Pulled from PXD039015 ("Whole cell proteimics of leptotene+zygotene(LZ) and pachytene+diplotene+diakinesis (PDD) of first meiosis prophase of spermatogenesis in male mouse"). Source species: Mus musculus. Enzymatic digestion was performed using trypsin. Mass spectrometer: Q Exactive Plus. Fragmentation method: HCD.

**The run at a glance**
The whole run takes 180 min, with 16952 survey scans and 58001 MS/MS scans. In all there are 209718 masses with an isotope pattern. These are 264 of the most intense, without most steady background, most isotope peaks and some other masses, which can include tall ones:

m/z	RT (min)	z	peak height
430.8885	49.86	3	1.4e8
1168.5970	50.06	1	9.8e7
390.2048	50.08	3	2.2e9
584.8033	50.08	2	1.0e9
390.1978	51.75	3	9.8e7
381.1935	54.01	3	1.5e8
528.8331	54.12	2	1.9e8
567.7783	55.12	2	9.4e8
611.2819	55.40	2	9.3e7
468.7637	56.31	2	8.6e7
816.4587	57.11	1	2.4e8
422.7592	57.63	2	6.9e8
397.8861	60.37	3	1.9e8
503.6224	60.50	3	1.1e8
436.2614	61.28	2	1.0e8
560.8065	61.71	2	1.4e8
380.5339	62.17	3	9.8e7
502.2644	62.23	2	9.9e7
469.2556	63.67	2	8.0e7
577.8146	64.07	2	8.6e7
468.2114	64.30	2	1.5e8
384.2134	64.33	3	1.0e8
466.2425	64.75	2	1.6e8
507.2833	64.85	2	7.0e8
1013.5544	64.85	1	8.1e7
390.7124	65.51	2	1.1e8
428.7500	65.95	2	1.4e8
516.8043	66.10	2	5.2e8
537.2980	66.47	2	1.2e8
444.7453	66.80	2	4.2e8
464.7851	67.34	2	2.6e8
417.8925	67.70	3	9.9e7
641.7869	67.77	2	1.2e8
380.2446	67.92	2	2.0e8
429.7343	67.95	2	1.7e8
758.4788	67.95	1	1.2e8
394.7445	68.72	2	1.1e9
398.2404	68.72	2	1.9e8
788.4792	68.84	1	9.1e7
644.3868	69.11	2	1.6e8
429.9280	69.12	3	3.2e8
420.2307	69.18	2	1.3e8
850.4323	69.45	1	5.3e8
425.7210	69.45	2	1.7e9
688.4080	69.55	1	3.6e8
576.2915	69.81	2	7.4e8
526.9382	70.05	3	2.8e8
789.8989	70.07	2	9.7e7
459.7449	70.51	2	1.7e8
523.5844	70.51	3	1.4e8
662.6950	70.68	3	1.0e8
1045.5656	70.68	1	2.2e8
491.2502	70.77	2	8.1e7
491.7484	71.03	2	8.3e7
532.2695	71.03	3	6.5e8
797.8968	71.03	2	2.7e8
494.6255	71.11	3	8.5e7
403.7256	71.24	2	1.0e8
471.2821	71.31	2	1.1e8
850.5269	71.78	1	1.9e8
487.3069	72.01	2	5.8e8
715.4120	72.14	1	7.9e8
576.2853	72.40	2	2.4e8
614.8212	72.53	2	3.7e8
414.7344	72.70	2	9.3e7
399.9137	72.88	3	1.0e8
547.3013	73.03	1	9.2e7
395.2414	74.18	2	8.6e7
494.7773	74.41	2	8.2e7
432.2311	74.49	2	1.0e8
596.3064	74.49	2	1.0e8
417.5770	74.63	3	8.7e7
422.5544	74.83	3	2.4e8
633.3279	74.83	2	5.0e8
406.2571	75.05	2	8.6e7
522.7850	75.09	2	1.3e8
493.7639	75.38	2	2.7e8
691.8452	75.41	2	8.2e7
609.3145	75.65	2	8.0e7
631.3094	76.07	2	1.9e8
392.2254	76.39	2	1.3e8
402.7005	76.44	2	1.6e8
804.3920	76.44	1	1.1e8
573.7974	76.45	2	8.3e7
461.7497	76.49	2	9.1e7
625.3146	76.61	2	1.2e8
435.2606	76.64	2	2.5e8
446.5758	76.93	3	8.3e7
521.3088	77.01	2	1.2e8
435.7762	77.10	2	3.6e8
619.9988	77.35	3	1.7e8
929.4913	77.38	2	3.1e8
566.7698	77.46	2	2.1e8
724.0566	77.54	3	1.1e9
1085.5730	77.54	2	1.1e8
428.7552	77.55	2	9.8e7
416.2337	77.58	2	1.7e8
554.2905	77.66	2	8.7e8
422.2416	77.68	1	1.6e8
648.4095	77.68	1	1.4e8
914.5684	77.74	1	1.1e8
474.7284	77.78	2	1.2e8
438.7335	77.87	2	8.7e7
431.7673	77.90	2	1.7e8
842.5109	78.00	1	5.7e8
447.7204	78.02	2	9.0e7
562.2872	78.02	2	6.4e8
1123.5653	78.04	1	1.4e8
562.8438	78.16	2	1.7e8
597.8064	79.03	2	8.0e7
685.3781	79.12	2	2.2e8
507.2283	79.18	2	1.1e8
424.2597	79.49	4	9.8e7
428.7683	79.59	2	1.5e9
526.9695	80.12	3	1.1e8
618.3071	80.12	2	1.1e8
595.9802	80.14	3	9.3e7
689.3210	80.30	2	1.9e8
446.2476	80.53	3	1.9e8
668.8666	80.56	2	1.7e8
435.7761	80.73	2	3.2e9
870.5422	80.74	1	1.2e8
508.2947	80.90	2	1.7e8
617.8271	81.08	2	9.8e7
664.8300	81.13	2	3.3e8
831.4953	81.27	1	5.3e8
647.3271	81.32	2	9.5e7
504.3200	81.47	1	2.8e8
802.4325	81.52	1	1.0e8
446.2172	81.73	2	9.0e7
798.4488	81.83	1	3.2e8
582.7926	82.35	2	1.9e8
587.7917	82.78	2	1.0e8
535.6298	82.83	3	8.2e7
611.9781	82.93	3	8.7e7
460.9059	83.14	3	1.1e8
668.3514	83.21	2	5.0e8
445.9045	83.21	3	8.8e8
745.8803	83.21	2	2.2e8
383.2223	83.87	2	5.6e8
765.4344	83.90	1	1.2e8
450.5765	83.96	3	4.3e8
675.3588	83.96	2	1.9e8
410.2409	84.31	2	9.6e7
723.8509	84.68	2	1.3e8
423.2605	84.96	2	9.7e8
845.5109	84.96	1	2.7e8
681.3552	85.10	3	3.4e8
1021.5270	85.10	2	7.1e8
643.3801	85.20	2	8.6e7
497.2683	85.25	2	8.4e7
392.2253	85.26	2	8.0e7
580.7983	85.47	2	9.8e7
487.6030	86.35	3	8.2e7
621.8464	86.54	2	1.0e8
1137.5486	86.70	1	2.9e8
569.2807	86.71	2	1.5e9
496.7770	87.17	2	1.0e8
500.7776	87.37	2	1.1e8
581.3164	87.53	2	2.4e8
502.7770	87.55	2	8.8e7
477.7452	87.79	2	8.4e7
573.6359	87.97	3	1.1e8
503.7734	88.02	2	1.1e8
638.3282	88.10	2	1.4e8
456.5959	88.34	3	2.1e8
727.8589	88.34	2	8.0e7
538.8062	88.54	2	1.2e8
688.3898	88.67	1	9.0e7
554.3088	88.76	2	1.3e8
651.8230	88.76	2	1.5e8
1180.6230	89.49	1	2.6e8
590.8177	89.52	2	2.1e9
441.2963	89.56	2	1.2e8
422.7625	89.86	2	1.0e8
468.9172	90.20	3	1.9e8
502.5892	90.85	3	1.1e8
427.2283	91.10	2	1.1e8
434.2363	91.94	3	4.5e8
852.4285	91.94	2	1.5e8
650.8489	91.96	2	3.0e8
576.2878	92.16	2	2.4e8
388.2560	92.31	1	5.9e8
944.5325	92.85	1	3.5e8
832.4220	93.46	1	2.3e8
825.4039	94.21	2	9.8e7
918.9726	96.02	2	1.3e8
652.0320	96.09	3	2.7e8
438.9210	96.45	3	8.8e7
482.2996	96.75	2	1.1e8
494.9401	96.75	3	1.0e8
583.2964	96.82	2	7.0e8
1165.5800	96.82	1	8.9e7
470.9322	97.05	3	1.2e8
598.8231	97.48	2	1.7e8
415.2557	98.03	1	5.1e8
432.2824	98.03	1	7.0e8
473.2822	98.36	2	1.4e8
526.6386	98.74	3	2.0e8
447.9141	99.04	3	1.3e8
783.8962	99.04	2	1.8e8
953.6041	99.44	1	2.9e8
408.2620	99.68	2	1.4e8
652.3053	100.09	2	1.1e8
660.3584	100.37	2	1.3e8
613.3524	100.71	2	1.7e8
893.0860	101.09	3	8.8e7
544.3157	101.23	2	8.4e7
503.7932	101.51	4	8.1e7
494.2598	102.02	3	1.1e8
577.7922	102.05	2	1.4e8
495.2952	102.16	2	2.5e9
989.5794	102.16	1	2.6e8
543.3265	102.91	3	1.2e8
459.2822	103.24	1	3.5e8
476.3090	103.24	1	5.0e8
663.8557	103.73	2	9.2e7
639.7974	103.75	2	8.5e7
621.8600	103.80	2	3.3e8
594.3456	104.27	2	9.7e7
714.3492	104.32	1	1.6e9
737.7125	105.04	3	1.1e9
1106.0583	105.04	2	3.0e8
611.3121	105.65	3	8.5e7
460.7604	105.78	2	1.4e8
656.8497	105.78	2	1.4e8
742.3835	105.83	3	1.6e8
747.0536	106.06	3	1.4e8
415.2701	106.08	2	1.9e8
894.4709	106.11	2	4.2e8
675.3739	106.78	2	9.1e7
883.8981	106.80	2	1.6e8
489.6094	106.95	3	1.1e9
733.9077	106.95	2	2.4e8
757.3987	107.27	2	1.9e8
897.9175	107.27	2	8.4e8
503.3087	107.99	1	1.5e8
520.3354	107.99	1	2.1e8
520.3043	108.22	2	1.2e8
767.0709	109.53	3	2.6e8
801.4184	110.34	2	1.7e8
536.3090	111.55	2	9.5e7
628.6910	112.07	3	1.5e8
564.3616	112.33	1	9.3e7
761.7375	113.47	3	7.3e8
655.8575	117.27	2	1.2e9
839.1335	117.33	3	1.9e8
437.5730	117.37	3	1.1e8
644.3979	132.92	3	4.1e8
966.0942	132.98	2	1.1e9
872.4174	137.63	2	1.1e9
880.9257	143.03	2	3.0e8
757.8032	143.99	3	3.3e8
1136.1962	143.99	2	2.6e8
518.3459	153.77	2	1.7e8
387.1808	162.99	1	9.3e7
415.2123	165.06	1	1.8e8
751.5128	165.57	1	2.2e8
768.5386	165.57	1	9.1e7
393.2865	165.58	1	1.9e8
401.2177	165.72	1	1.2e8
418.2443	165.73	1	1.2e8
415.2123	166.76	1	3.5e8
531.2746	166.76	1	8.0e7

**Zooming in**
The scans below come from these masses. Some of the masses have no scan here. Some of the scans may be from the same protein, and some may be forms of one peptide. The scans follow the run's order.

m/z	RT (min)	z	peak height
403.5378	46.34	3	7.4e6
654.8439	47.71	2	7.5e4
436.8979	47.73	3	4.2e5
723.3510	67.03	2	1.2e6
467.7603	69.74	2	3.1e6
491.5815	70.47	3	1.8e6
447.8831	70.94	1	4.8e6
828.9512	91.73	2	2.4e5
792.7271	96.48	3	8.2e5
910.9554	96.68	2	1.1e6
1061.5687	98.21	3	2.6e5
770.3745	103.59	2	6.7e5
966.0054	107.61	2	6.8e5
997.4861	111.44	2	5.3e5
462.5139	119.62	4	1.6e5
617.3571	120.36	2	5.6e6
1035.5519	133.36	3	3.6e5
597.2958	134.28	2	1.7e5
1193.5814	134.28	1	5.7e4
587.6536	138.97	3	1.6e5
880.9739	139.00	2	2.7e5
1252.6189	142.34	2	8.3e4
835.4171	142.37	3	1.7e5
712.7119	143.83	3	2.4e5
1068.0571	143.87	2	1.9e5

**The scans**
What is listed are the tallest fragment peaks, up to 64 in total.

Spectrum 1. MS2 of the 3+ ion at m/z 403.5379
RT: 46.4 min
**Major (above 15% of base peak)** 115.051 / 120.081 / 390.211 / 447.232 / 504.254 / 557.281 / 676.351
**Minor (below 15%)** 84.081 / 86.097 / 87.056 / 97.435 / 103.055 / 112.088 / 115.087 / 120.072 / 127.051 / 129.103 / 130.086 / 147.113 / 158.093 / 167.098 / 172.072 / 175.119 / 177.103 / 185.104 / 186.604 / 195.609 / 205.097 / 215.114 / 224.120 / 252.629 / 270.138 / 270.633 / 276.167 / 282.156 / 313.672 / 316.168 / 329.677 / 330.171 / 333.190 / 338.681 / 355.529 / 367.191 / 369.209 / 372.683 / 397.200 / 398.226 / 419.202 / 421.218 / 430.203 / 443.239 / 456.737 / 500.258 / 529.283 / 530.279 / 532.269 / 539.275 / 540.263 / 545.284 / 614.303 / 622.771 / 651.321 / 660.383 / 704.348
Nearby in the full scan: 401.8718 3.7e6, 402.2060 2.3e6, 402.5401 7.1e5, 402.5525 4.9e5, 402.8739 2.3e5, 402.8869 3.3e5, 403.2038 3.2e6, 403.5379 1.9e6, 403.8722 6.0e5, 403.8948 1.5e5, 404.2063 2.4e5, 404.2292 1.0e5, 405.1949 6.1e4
Possible peptides:
- NKFNQVESDK (0.30)
- something unlisted (0.70)
Peak annotations: 120.08 is imm(F); 504.25 is b4; 390.21 is b3; 87.06 is a1; 84.08 is imm(K-NH3); 129.10 is y1-H2O; 147.11 is y1; 130.09 is y1-NH3; 195.61 is b3++; 186.60 is b3-H2O++; 252.63 is b4++; 276.17 is KF internal; 614.30 is b5-H2O

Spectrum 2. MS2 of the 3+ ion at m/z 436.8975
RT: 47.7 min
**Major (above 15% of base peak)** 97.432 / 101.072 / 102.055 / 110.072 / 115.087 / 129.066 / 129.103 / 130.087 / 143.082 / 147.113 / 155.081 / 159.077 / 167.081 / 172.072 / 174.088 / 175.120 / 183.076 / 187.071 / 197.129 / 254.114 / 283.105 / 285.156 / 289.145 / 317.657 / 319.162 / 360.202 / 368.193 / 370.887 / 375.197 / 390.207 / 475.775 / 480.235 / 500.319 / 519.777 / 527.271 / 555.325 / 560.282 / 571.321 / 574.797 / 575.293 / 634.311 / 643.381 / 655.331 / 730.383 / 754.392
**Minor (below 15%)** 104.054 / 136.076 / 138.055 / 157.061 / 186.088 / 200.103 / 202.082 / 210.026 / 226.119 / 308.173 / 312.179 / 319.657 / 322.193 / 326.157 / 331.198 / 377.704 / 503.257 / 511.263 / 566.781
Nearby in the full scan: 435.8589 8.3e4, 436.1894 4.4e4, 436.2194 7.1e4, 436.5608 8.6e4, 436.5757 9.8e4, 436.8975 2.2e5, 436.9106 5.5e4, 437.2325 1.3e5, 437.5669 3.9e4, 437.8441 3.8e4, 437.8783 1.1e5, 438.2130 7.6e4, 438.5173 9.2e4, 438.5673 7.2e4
Possible peptides:
- AAQGNLVQHSQR (0.99)
Peak annotations: 115.09 is a2; 110.07 is imm(H); 101.07 is imm(Q); 175.12 is y1; 655.33 is y5; 527.27 is y4; 575.29 is y10-NH3++; 143.08 is b2; 754.39 is y6; 390.21 is y3; 519.78 is y9++; 285.16 is GNL internal; 574.80 is y10-H2O++; 319.16 is y5-H2O++; 254.11 is b3-NH3; 511.26 is y9-NH3++; 319.66 is y5-NH3++; 377.70 is y6++

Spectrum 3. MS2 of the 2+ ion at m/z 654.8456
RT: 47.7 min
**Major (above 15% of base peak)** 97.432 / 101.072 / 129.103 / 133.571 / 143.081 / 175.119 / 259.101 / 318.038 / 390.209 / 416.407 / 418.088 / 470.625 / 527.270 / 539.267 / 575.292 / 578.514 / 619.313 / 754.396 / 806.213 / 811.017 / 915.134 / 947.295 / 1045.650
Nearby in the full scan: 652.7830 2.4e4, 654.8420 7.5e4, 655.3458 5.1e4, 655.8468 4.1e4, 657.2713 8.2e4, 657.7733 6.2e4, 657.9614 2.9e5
Same neutral mass as scan 2, in a different charge state and at about the same time. Shared peaks include that scan's b2, y1, y3, y4 and y6.
Possible peptides:
- AAQGNLVQHSQR (0.99)
Peak annotations: 754.40 is y6; 101.07 is imm(Q); 390.21 is y3; 527.27 is y4; 575.29 is y10-NH3++; 175.12 is y1; 143.08 is b2

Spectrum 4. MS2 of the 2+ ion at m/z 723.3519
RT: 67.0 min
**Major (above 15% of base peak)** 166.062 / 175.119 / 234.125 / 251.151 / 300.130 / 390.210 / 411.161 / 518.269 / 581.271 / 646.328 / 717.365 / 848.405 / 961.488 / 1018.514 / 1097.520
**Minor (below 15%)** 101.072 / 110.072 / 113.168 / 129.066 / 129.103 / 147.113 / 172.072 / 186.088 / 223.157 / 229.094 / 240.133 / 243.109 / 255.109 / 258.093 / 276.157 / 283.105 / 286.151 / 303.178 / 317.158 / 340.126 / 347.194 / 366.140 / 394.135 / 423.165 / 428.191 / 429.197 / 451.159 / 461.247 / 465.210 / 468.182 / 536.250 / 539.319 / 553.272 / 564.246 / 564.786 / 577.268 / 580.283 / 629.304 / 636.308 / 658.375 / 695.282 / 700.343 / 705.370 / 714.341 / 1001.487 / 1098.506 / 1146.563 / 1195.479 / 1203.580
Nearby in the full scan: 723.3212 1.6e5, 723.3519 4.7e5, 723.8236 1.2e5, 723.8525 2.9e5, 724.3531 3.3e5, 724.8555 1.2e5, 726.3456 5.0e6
Possible peptides:
- AGNGQGLMAQGASQR (0.99)
Peak annotations: 1018.51 is y10; 848.41 is y8; 717.37 is y7; 518.27 is y5; 646.33 is y6; 300.13 is b4; 961.49 is y9; 390.21 is y3; 411.16 is b5-NH3; 175.12 is y1; 581.27 is b7-NH3; 243.11 is b3; 1203.58 is y12; 1146.56 is y11; 129.07 is b2; 714.34 is precursor-H2O++; 172.07 is GN internal; 461.25 is y4; 629.30 is y6-NH3; 186.09 is GQ internal; 1001.49 is y10-NH3; 468.18 is b6-NH3; 580.28 is b7-H2O; 229.09 is GNG internal; 283.11 is b4-NH3; 101.07 is a2; 428.19 is b5; 286.15 is y2-NH3; 700.34 is y7-NH3; 303.18 is y2; 564.79 is y11-H2O++

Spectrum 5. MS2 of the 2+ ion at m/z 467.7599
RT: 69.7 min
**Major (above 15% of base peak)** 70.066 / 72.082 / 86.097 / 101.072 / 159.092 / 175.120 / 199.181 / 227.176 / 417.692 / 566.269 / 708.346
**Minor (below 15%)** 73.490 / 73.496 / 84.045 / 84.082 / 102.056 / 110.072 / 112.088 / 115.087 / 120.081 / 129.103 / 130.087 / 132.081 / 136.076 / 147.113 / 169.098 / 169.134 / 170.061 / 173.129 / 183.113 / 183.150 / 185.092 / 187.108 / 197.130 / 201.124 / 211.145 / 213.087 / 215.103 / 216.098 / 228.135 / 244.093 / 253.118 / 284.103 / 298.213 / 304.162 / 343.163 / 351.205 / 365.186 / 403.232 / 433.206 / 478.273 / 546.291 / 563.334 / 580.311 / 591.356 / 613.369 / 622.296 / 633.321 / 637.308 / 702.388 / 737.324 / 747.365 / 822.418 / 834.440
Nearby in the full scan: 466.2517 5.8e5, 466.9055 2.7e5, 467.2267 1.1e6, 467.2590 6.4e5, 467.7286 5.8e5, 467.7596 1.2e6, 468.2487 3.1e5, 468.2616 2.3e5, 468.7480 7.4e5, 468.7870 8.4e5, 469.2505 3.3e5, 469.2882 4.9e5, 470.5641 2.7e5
Possible peptides:
- LIAAGGYNR (0.95)
Peak annotations: 86.10 is imm(L/I); 708.35 is y7; 199.18 is a2; 175.12 is y1; 227.18 is b2; 566.27 is y5; 637.31 is y6; 136.08 is imm(Y); 298.21 is b3; 112.09 is imm(R-NH3)

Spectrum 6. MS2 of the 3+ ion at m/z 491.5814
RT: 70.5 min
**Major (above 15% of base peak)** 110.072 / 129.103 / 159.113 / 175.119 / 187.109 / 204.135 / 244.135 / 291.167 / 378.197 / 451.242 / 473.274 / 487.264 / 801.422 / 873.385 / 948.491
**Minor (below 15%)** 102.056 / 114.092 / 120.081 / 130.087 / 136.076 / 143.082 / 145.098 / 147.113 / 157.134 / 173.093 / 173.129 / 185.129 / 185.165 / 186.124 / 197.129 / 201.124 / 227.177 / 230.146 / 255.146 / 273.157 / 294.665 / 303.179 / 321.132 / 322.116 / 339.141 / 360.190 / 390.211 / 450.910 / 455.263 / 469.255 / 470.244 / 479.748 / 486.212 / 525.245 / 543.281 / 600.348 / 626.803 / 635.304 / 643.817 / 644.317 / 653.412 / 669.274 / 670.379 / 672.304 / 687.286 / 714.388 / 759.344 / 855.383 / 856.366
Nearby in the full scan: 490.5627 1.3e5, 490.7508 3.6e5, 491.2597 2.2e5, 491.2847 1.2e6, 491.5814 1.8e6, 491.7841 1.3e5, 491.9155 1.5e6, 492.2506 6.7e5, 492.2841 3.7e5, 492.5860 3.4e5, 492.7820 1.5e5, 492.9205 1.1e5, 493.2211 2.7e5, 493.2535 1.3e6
Possible peptides:
- SVSNHFSNLPSQR (0.99)
Peak annotations: 487.26 is y4; 159.11 is a2; 244.14 is y4++; 110.07 is imm(H); 873.39 is b8; 801.42 is y7; 187.11 is b2; 948.49 is y8; 175.12 is y1; 390.21 is y3; 339.14 is SNH internal; 120.08 is imm(F); 635.30 is y11-NH3++; 543.28 is y9++; 644.32 is a6; 486.21 is SNHF internal; 855.38 is b8-H2O; 600.35 is y5; 321.13 is SNH-H2O internal; 856.37 is b8-NH3; 525.25 is b5; 469.26 is y4-H2O; 714.39 is y6; 643.82 is y11++; 672.30 is b6; 303.18 is y2; 759.34 is b7

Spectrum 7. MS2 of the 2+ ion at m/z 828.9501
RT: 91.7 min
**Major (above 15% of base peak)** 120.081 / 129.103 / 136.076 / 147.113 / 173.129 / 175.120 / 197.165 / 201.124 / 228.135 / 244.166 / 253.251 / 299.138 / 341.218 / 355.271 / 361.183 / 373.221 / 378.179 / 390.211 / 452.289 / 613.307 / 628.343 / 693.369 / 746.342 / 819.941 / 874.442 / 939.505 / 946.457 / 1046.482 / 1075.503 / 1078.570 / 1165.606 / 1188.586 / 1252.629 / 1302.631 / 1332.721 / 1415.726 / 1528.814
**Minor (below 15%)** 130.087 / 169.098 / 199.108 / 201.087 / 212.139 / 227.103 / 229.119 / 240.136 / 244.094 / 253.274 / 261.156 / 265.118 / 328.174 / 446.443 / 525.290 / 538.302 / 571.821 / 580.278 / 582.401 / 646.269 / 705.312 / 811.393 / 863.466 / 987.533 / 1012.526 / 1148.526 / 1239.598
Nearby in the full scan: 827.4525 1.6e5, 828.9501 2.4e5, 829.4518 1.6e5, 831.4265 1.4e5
Possible peptides:
- KLLNLESLPSGDQSR (0.99)
Peak annotations: 746.34 is y7; 175.12 is y1; 1075.50 is y10; 946.46 is y9; 1302.63 is y12; 390.21 is y3; 1415.73 is y13; 452.29 is b4-NH3; 355.27 is b3; 1188.59 is y11; 819.94 is precursor-H2O++; 341.22 is LLN internal; 1528.81 is y14; 582.40 is b5

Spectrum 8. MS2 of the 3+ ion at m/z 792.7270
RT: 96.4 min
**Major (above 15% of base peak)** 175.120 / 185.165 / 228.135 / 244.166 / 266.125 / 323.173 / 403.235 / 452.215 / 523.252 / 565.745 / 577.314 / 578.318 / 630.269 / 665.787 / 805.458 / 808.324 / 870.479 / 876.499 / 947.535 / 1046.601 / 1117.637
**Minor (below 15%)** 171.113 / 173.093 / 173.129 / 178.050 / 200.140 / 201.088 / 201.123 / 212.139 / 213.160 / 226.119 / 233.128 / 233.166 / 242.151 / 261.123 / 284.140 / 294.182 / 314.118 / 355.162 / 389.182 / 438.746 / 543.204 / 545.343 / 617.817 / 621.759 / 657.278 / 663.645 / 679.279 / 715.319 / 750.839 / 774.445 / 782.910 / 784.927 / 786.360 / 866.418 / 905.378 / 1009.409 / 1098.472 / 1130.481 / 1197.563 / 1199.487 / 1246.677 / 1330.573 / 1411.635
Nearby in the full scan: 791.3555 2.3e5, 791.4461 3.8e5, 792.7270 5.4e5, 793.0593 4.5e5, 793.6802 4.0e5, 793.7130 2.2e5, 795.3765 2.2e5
Possible peptides:
- HQPNSDEPPQEAVAAPYSVLAR (0.99)
Peak annotations: 805.46 is y7; 947.54 is y9; 808.32 is b7; 876.50 is y8; 630.27 is b11++; 452.22 is EPPQ internal; 1046.60 is y10; 665.79 is b12++; 323.17 is PPQ internal; 185.17 is VL-CO internal; 1117.64 is y11; 403.24 is y7++; 266.13 is b2; 523.25 is PPQEA internal; 175.12 is y1; 565.75 is b10++; 226.12 is QP internal; 173.09 is EA-CO internal; 201.09 is EA internal; 233.13 is PY-CO internal; 905.38 is b8; 543.20 is PNSDE internal; 715.32 is b13++; 784.93 is y15++; 1246.68 is y12; 657.28 is b12-NH3++; 355.16 is PQE internal; 679.28 is b6; 1330.57 is b12; 213.16 is VL internal; 621.76 is b11-NH3++; 171.11 is AV internal; 242.15 is AVA internal; 1130.48 is b10; 261.12 is PY internal; 786.36 is b15++; 750.84 is b14++; 438.75 is y8++; 1411.64 is b13-H2O; 545.34 is y5

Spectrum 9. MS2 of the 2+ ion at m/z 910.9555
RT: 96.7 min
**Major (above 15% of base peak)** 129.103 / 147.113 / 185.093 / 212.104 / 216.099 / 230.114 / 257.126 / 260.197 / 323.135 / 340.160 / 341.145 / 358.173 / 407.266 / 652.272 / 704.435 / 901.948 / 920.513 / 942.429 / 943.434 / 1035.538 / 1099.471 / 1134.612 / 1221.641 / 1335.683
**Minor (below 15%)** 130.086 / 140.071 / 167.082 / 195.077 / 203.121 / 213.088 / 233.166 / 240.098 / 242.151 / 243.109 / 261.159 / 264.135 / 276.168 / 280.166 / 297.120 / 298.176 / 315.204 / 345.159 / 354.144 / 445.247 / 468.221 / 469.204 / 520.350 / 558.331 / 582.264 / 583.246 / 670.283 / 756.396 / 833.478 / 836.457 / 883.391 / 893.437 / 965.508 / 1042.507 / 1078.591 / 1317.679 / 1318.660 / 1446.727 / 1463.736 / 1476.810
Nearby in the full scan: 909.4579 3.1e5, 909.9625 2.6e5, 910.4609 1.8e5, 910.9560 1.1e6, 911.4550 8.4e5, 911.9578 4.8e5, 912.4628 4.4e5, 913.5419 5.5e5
Possible peptides:
- QTQQNSVDSEPSIFIK (0.99)
Peak annotations: 704.44 is y6; 1035.54 is y9; 407.27 is y3; 1221.64 is y11; 1335.68 is y12; 920.51 is y8; 147.11 is y1; 901.95 is precursor-H2O++; 260.20 is y2; 1134.61 is y10; 341.15 is b3-NH3; 230.11 is b2; 212.10 is b2-H2O; 358.17 is b3; 129.10 is y1-H2O; 1099.47 is b10-H2O; 185.09 is PS internal; 340.16 is b3-H2O; 257.13 is QQ internal; 1463.74 is y13; 469.20 is b4-NH3; 1446.73 is y13-NH3; 583.25 is b5-NH3; 213.09 is b2-NH3; 130.09 is y1-NH3; 468.22 is b4-H2O; 167.08 is PS-H2O internal; 445.25 is PSIF internal; 670.28 is b6-NH3; 1318.66 is y12-NH3; 280.17 is PSI-H2O internal; 243.11 is QN internal; 833.48 is y7; 233.17 is IF-CO internal; 558.33 is PSIFI internal; 520.35 is y4; 261.16 is IF internal; 883.39 is b8-H2O; 582.26 is b5-H2O; 1317.68 is y12-H2O; 298.18 is PSI internal

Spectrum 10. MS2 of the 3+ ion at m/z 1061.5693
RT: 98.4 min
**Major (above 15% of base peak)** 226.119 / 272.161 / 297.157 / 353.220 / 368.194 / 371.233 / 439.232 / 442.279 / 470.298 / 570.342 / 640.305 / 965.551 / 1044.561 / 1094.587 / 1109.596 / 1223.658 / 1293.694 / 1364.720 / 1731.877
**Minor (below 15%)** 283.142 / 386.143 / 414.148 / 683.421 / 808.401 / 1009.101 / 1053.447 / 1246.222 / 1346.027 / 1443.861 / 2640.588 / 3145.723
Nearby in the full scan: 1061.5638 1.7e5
Possible peptides: unidentified

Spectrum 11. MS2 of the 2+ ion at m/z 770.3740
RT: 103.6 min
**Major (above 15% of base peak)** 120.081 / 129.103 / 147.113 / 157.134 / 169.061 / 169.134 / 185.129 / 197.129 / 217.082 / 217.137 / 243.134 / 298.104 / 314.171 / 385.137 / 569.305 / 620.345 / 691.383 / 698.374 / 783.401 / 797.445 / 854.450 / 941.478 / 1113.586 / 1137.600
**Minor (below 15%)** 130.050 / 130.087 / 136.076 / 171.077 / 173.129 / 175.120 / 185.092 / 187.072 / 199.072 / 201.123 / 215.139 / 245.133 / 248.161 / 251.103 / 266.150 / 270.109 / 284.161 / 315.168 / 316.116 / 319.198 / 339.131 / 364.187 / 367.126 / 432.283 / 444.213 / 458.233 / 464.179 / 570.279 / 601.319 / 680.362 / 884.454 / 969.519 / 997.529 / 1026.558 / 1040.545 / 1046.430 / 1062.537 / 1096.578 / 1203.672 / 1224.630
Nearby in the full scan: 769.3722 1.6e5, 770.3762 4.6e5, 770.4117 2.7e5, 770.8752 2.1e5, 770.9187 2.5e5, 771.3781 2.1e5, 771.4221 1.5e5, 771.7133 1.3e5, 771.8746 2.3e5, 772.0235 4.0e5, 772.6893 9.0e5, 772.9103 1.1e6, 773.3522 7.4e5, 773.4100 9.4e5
Possible peptides:
- EGESPVSYAGMLATK (0.99)
Peak annotations: 941.48 is y9; 1137.60 is y11; 691.38 is y7; 854.45 is y8; 129.10 is y1-H2O; 620.35 is y6; 569.31 is y11++; 298.10 is b3-H2O; 147.11 is y1; 169.06 is b2-H2O; 385.14 is b4-H2O; 1040.55 is y10; 1224.63 is y12; 316.12 is b3; 319.20 is y3; 284.16 is SPV internal; 187.07 is b2; 136.08 is imm(Y); 432.28 is y4; 130.09 is y1-NH3; 248.16 is y2; 266.15 is SPV-H2O internal

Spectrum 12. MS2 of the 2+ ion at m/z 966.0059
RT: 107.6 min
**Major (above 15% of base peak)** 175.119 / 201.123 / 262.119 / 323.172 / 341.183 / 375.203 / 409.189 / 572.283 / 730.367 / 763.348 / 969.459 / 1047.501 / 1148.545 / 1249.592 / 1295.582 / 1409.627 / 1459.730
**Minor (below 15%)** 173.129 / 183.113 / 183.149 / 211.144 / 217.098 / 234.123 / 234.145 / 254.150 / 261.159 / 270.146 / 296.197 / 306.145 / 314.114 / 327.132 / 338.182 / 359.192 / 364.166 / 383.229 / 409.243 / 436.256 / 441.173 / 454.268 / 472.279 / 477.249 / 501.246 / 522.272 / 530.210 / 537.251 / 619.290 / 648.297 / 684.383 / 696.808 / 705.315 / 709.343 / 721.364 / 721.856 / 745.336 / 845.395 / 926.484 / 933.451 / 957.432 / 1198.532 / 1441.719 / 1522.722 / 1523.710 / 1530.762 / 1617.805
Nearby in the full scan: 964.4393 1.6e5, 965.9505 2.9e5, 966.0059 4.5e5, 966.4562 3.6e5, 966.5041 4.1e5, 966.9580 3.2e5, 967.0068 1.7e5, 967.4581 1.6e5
Possible peptides:
- LSLSAPLTTNGLPESTDSK (0.99)
Peak annotations: 763.35 is y7; 1459.73 is y14; 730.37 is y14++; 1249.59 is y12; 1148.55 is y11; 201.12 is b2; 1047.50 is y10; 933.45 is y9; 296.20 is b3-H2O; 234.15 is y2; 173.13 is a2; 537.25 is y5; 359.19 is SLSA internal; 183.11 is b2-H2O; 454.27 is b5-H2O; 383.23 is b4-H2O; 1441.72 is y14-H2O; 745.34 is y7-H2O; 1530.76 is y15; 1617.81 is y16; 721.86 is y14-NH3++; 530.21 is PESTD internal; 721.36 is y14-H2O++; 472.28 is b5

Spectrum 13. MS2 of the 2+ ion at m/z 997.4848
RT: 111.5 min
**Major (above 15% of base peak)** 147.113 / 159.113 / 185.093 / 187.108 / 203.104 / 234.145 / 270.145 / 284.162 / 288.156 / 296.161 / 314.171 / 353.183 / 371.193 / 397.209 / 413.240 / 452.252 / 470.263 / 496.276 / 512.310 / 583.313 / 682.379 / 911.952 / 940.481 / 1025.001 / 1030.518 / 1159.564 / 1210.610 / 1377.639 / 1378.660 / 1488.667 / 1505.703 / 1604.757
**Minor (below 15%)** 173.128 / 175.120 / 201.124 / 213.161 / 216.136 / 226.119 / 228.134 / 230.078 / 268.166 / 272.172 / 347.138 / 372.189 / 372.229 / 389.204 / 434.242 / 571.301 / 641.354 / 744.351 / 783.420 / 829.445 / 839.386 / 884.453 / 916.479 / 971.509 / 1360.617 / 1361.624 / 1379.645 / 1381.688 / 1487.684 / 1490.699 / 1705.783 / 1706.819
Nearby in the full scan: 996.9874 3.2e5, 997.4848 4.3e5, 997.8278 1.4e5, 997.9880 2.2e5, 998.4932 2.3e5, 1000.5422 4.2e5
Possible peptides: none found

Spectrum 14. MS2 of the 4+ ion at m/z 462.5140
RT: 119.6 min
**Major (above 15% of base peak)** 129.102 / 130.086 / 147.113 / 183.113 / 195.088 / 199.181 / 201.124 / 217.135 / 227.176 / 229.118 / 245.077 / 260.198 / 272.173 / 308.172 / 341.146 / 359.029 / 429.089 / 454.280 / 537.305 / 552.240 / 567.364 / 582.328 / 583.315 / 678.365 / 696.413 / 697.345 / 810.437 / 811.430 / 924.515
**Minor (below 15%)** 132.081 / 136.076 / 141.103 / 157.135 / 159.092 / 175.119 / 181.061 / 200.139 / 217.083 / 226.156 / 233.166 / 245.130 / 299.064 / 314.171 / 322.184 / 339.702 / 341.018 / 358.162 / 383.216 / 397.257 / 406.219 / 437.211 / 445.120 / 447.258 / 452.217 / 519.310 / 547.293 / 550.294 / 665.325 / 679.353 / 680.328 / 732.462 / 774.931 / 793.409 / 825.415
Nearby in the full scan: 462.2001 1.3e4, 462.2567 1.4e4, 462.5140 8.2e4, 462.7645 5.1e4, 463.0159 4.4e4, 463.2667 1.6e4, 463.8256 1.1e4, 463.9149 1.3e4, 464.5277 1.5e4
Possible peptides:
- DLKPENILLDEIGHIK (0.99)
Peak annotations: 201.12 is a2; 199.18 is IL-CO internal; 811.43 is y7; 454.28 is y4; 229.12 is b2; 697.35 is b6; 129.10 is y1-H2O; 567.36 is y5; 696.41 is y6; 810.44 is b7; 308.17 is IGH internal; 227.18 is IL internal; 147.11 is y1; 195.09 is GH internal; 924.52 is y8; 260.20 is y2; 583.32 is b5; 130.09 is y1-NH3; 245.08 is DE internal; 341.15 is PEN internal; 406.22 is y7++; 680.33 is b6-NH3; 679.35 is b6-H2O; 339.70 is y6-H2O++; 226.16 is KP internal; 358.16 is LDE internal; 397.26 is y3; 793.41 is b7-NH3; 217.08 is DE-CO internal; 519.31 is y9++

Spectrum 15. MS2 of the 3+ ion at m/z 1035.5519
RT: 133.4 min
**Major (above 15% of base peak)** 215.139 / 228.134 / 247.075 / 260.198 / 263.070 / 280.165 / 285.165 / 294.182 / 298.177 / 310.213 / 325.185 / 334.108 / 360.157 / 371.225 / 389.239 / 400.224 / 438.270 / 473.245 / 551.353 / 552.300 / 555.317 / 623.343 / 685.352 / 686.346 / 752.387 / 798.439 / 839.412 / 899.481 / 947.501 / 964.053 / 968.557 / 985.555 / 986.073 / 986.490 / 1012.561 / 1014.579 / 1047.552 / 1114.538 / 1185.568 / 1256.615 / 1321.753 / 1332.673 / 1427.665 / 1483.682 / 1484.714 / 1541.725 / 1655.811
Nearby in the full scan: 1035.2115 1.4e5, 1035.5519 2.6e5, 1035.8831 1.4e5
Possible peptides:
- ITPVTSSNVLPIVQINGNAAQFSEAYELK at M+1 (0.95)
Peak annotations: 986.49 is y8; 1541.73 is y14; 1427.67 is y13; 1185.57 is y10; 899.48 is b9; 438.27 is PIVQ internal; 1114.54 is y9; 1012.56 is b10; 228.13 is VQ internal; 551.35 is PIVQI internal; 260.20 is y2; 215.14 is b2; 623.34 is y5; 839.41 is y7; 310.21 is VLP internal; 298.18 is TPV internal; 1321.75 is b13; 552.30 is y4; 1256.62 is y11; 389.24 is y3; 280.17 is TPV-H2O internal; 371.23 is y3-H2O; 752.39 is y6; 294.18 is b3-H2O

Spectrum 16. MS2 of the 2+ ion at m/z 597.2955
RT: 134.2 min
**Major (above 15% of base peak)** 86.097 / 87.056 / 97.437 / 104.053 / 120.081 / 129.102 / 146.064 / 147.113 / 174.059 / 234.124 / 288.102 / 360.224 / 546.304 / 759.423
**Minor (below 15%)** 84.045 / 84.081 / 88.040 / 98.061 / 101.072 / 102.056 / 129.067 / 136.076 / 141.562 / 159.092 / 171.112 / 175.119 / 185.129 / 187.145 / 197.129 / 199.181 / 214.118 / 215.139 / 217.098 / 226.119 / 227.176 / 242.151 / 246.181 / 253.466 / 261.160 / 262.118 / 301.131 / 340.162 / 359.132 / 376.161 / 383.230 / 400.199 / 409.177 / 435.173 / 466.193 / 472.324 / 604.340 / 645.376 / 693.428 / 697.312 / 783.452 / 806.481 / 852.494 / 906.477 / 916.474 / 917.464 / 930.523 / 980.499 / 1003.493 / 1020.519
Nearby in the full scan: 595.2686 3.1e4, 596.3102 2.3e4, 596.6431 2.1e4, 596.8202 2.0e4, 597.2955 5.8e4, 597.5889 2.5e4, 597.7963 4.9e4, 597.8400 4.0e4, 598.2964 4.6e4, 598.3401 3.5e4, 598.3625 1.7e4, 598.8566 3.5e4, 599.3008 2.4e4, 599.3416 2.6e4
Possible peptides:
- [+42.0106]-MNFNVWNVK (0.99)
Peak annotations: 120.08 is imm(F); 146.06 is a1; 174.06 is b1; 546.30 is y4; 288.10 is b2; 759.42 is y6; 129.10 is y1-H2O; 104.05 is imm(M); 87.06 is imm(N); 147.11 is y1; 360.22 is y3; 84.08 is imm(K-NH3); 376.16 is NFN internal; 906.48 is y7; 645.38 is y5; 400.20 is NVW internal; 1020.52 is y8; 435.17 is b3; 1003.49 is y8-NH3; 159.09 is imm(W); 246.18 is y2

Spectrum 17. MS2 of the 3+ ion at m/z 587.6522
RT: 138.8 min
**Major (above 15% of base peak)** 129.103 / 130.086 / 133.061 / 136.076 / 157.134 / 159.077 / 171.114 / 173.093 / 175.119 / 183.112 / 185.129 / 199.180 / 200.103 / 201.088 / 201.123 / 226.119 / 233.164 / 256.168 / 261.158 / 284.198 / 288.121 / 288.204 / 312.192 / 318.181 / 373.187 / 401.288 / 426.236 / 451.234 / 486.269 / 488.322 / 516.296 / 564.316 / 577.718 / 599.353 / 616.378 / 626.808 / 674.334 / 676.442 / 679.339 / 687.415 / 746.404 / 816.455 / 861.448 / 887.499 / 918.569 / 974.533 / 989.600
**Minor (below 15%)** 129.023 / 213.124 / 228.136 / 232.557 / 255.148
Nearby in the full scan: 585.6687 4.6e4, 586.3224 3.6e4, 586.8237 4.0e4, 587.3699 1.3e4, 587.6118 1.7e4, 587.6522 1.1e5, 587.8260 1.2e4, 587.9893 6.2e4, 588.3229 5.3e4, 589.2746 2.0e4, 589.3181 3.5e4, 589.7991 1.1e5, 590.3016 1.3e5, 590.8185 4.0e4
Possible peptides:
- LGMPQFLSAEAQSLLR (0.99)
Peak annotations: 687.42 is y6; 616.38 is y5; 488.32 is y4; 175.12 is y1; 974.53 is y9; 674.33 is b6; 816.46 is y7; 887.50 is y8; 401.29 is y3; 373.19 is PQF internal; 486.27 is PQFL internal; 288.20 is y2; 171.11 is b2; 599.35 is y5-NH3; 288.12 is SAE internal
Another precursor seems to contribute: ALAELFGLLVK, 2+, precursor 587.37. Ions: 185.13 is b2; 256.17 is b3; 676.44 is y6; 918.57 is y8; 989.60 is y9

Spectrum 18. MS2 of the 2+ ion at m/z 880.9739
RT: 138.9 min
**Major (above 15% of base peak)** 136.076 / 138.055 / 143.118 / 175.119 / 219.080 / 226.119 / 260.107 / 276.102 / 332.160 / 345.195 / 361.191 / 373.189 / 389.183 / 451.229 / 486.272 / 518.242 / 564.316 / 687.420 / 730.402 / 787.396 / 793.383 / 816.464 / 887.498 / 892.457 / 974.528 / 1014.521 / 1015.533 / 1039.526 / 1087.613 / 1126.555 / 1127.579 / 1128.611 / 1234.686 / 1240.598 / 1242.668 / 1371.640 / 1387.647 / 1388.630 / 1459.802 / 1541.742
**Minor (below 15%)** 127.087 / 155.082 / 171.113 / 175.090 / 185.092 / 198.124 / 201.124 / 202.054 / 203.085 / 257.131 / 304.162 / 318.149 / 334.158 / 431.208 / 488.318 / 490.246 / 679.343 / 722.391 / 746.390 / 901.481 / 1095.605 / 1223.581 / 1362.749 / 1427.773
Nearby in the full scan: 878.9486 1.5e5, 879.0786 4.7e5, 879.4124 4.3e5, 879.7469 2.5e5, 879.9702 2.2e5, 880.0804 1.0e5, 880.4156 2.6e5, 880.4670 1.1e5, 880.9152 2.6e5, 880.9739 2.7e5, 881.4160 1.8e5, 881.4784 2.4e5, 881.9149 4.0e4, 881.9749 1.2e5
Same neutral mass as scan 17, at another charge and at about the same time. The peaks in common include scan 17's b2, y1, y4, y6, y7, y8 and y9.
Possible peptides:
- LGMPQFLSAEAQSLLR (0.99)
Peak annotations: 974.53 is y9; 1234.69 is y11; 1087.61 is y10; 175.12 is y1; 730.40 is y13++; 373.19 is PQF internal; 1459.80 is y13; 887.50 is y8; 687.42 is y6; 816.46 is y7; 143.12 is a2; 486.27 is PQFL internal; 1362.75 is y12; 171.11 is b2; 488.32 is y4

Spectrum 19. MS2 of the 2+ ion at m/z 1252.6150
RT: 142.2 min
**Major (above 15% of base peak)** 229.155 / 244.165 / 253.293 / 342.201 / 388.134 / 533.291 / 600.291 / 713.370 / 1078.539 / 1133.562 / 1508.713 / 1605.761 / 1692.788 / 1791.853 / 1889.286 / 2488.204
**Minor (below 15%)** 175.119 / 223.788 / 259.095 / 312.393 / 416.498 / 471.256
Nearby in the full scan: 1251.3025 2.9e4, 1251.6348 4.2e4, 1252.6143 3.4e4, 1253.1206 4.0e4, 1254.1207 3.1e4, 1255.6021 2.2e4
Possible peptides:
- LVEEEIVSPSDLDLVMSDGLGMR (0.90)
Peak annotations: 1605.76 is y15; 1692.79 is y16; 1791.85 is y17; 600.29 is b5; 533.29 is y5; 713.37 is b6; 388.13 is EEE internal; 342.20 is b3; 1078.54 is y10; 1508.71 is y14; 259.10 is EE internal; 175.12 is y1

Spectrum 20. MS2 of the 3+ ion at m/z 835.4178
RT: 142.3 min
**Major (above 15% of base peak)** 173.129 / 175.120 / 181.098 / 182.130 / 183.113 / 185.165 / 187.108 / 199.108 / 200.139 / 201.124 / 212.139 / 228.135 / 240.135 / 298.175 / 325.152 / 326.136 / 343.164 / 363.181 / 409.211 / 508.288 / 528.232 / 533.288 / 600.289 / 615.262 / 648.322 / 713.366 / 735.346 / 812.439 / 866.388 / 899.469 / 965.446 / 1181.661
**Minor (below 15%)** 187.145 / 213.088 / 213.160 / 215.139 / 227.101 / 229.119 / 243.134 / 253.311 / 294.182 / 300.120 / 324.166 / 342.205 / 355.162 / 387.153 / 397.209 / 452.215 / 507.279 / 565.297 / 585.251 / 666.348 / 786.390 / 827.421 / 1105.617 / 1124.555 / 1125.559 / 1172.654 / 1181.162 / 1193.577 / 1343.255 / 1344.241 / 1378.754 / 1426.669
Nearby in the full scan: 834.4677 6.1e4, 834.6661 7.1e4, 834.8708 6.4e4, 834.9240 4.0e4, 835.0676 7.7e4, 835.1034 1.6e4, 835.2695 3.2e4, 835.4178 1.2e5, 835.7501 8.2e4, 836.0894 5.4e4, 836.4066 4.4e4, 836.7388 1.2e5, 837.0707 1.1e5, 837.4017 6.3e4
The same neutral mass as scan 19, at another charge and at about the same time. Recurring here: that scan's b3, b5, b6, y1 and y5.
Possible peptides:
- LVEEEIVSPSDLDLVMSDGLGMR (0.99)
Peak annotations: 866.39 is y8; 735.35 is y7; 533.29 is y5; 528.23 is PSDLD internal; 965.45 is y9; 713.37 is b6; 343.16 is DGLG internal; 648.32 is y6; 600.29 is b5; 812.44 is b7; 228.14 is GLG internal; 175.12 is y1; 185.17 is a2; 899.47 is b8; 363.18 is y3; 213.16 is b2; 300.12 is PSD internal; 342.21 is b3; 387.15 is SPSD internal; 1193.58 is y11

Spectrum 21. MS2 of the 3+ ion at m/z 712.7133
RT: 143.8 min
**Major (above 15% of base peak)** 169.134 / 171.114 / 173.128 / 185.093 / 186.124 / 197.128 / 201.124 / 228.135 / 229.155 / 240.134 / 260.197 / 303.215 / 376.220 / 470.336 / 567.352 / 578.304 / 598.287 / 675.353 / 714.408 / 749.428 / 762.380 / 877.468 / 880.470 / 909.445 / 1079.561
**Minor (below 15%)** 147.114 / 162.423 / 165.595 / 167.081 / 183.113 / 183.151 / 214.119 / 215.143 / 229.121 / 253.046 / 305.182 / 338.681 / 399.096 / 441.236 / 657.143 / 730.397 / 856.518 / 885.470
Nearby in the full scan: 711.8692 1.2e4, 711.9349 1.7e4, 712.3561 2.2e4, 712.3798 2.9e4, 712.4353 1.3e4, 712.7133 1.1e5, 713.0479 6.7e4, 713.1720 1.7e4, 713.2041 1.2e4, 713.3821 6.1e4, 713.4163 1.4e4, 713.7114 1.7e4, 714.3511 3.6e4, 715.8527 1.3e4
Possible peptides:
- DLPSSASVSVLGLFSPAMASAK at M+1 (0.90)
Peak annotations: 201.12 is a2; 909.45 is y9; 675.35 is y7; 762.38 is y8; 1079.56 is y11; 376.22 is y4; 185.09 is PS internal; 171.11 is LG internal; 578.30 is y6; 229.12 is b2; 730.40 is y15-H2O++; 167.08 is PS-H2O internal; 305.18 is y3; 147.11 is y1

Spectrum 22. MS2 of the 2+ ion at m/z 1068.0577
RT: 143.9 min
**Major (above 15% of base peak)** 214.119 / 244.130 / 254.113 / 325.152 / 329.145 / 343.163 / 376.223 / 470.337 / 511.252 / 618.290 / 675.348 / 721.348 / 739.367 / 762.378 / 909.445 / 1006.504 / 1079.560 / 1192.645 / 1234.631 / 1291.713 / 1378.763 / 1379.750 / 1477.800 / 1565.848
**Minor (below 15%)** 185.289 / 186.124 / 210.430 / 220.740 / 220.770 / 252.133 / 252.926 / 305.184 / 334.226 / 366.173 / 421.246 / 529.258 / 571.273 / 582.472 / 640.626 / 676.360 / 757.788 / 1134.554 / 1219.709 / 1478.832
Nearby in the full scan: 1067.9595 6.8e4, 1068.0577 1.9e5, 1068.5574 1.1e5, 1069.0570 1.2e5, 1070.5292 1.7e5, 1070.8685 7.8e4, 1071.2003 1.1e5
Possible peptides:
- DLPSSASVSVLGLFSPAMASAK (0.99)
Peak annotations: 1079.56 is y11; 1378.76 is y14; 675.35 is y7; 1192.65 is y12; 762.38 is y8; 909.45 is y9; 343.16 is PSSA internal; 1291.71 is y13; 739.37 is b8-H2O; 376.22 is y4; 1477.80 is y15; 571.27 is b6; 305.18 is y3

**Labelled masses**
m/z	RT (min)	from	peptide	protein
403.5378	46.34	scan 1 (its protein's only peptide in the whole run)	NKFNQVESDK (only a guess)	Galnt2, if the peptide is right (rests on one peptide)
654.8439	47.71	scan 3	AAQGNLVQHSQR	Iho1
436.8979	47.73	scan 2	AAQGNLVQHSQR	Iho1
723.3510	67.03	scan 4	AGNGQGLMAQGASQR	Iho1
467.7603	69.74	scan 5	LIAAGGYNR	Ivns1abp
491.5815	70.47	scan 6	SVSNHFSNLPSQR	Iho1
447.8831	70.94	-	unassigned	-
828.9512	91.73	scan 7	KLLNLESLPSGDQSR	Supv3l1
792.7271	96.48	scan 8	HQPNSDEPPQEAVAAPYSVLAR	Rps6ka6
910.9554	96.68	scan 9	QTQQNSVDSEPSIFIK	Iho1
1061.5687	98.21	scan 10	unassigned	-
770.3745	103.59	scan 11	EGESPVSYAGMLATK	Txndc16
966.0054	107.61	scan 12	LSLSAPLTTNGLPESTDSK	Ppp4r2
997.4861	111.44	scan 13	unassigned	-
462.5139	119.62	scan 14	DLKPENILLDEIGHIK	Rps6ka6
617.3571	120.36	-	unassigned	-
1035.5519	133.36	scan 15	ITPVTSSNVLPIVQINGNAAQFSEAYELK at M+1	Rps6ka6
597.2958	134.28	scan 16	[+42.0106]-MNFNVWNVK	Iho1
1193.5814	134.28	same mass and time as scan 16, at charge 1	[+42.0106]-MNFNVWNVK	Iho1
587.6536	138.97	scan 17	LGMPQFLSAEAQSLLR	Rps6ka6 (or a close relative)
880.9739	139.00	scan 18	LGMPQFLSAEAQSLLR	Rps6ka6 (or a close relative)
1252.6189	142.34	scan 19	LVEEEIVSPSDLDLVMSDGLGMR	Cryl1
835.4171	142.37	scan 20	LVEEEIVSPSDLDLVMSDGLGMR	Cryl1
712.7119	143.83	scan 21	DLPSSASVSVLGLFSPAMASAK at M+1	Txndc16
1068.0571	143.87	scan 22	DLPSSASVSVLGLFSPAMASAK	Txndc16

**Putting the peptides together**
- Scans 2, 3, 4, 6, 9 and 16: 5 peptides of Interactor of HORMAD1 protein 1 (Iho1, Q6PDM4). These scans cover residues 1-9, 69-84, 367-394 and 514-525 of its 574 residues.
- Scans 8, 14, 15, 17 and 18: 4 peptides of Ribosomal protein S6 kinase alpha-6 (Rps6ka6, Q7TPS0). These scans cover residues 218-233, 310-325, 421-449 and 712-733 of its 764 residues. 1 of the peptides could also come from a close relative.
- Scans 11, 21 and 22: 2 peptides of Thioredoxin domain-containing protein 16 (Txndc16, Q7TN22). These scans cover residues 473-487 and 521-542 of its 820 residues.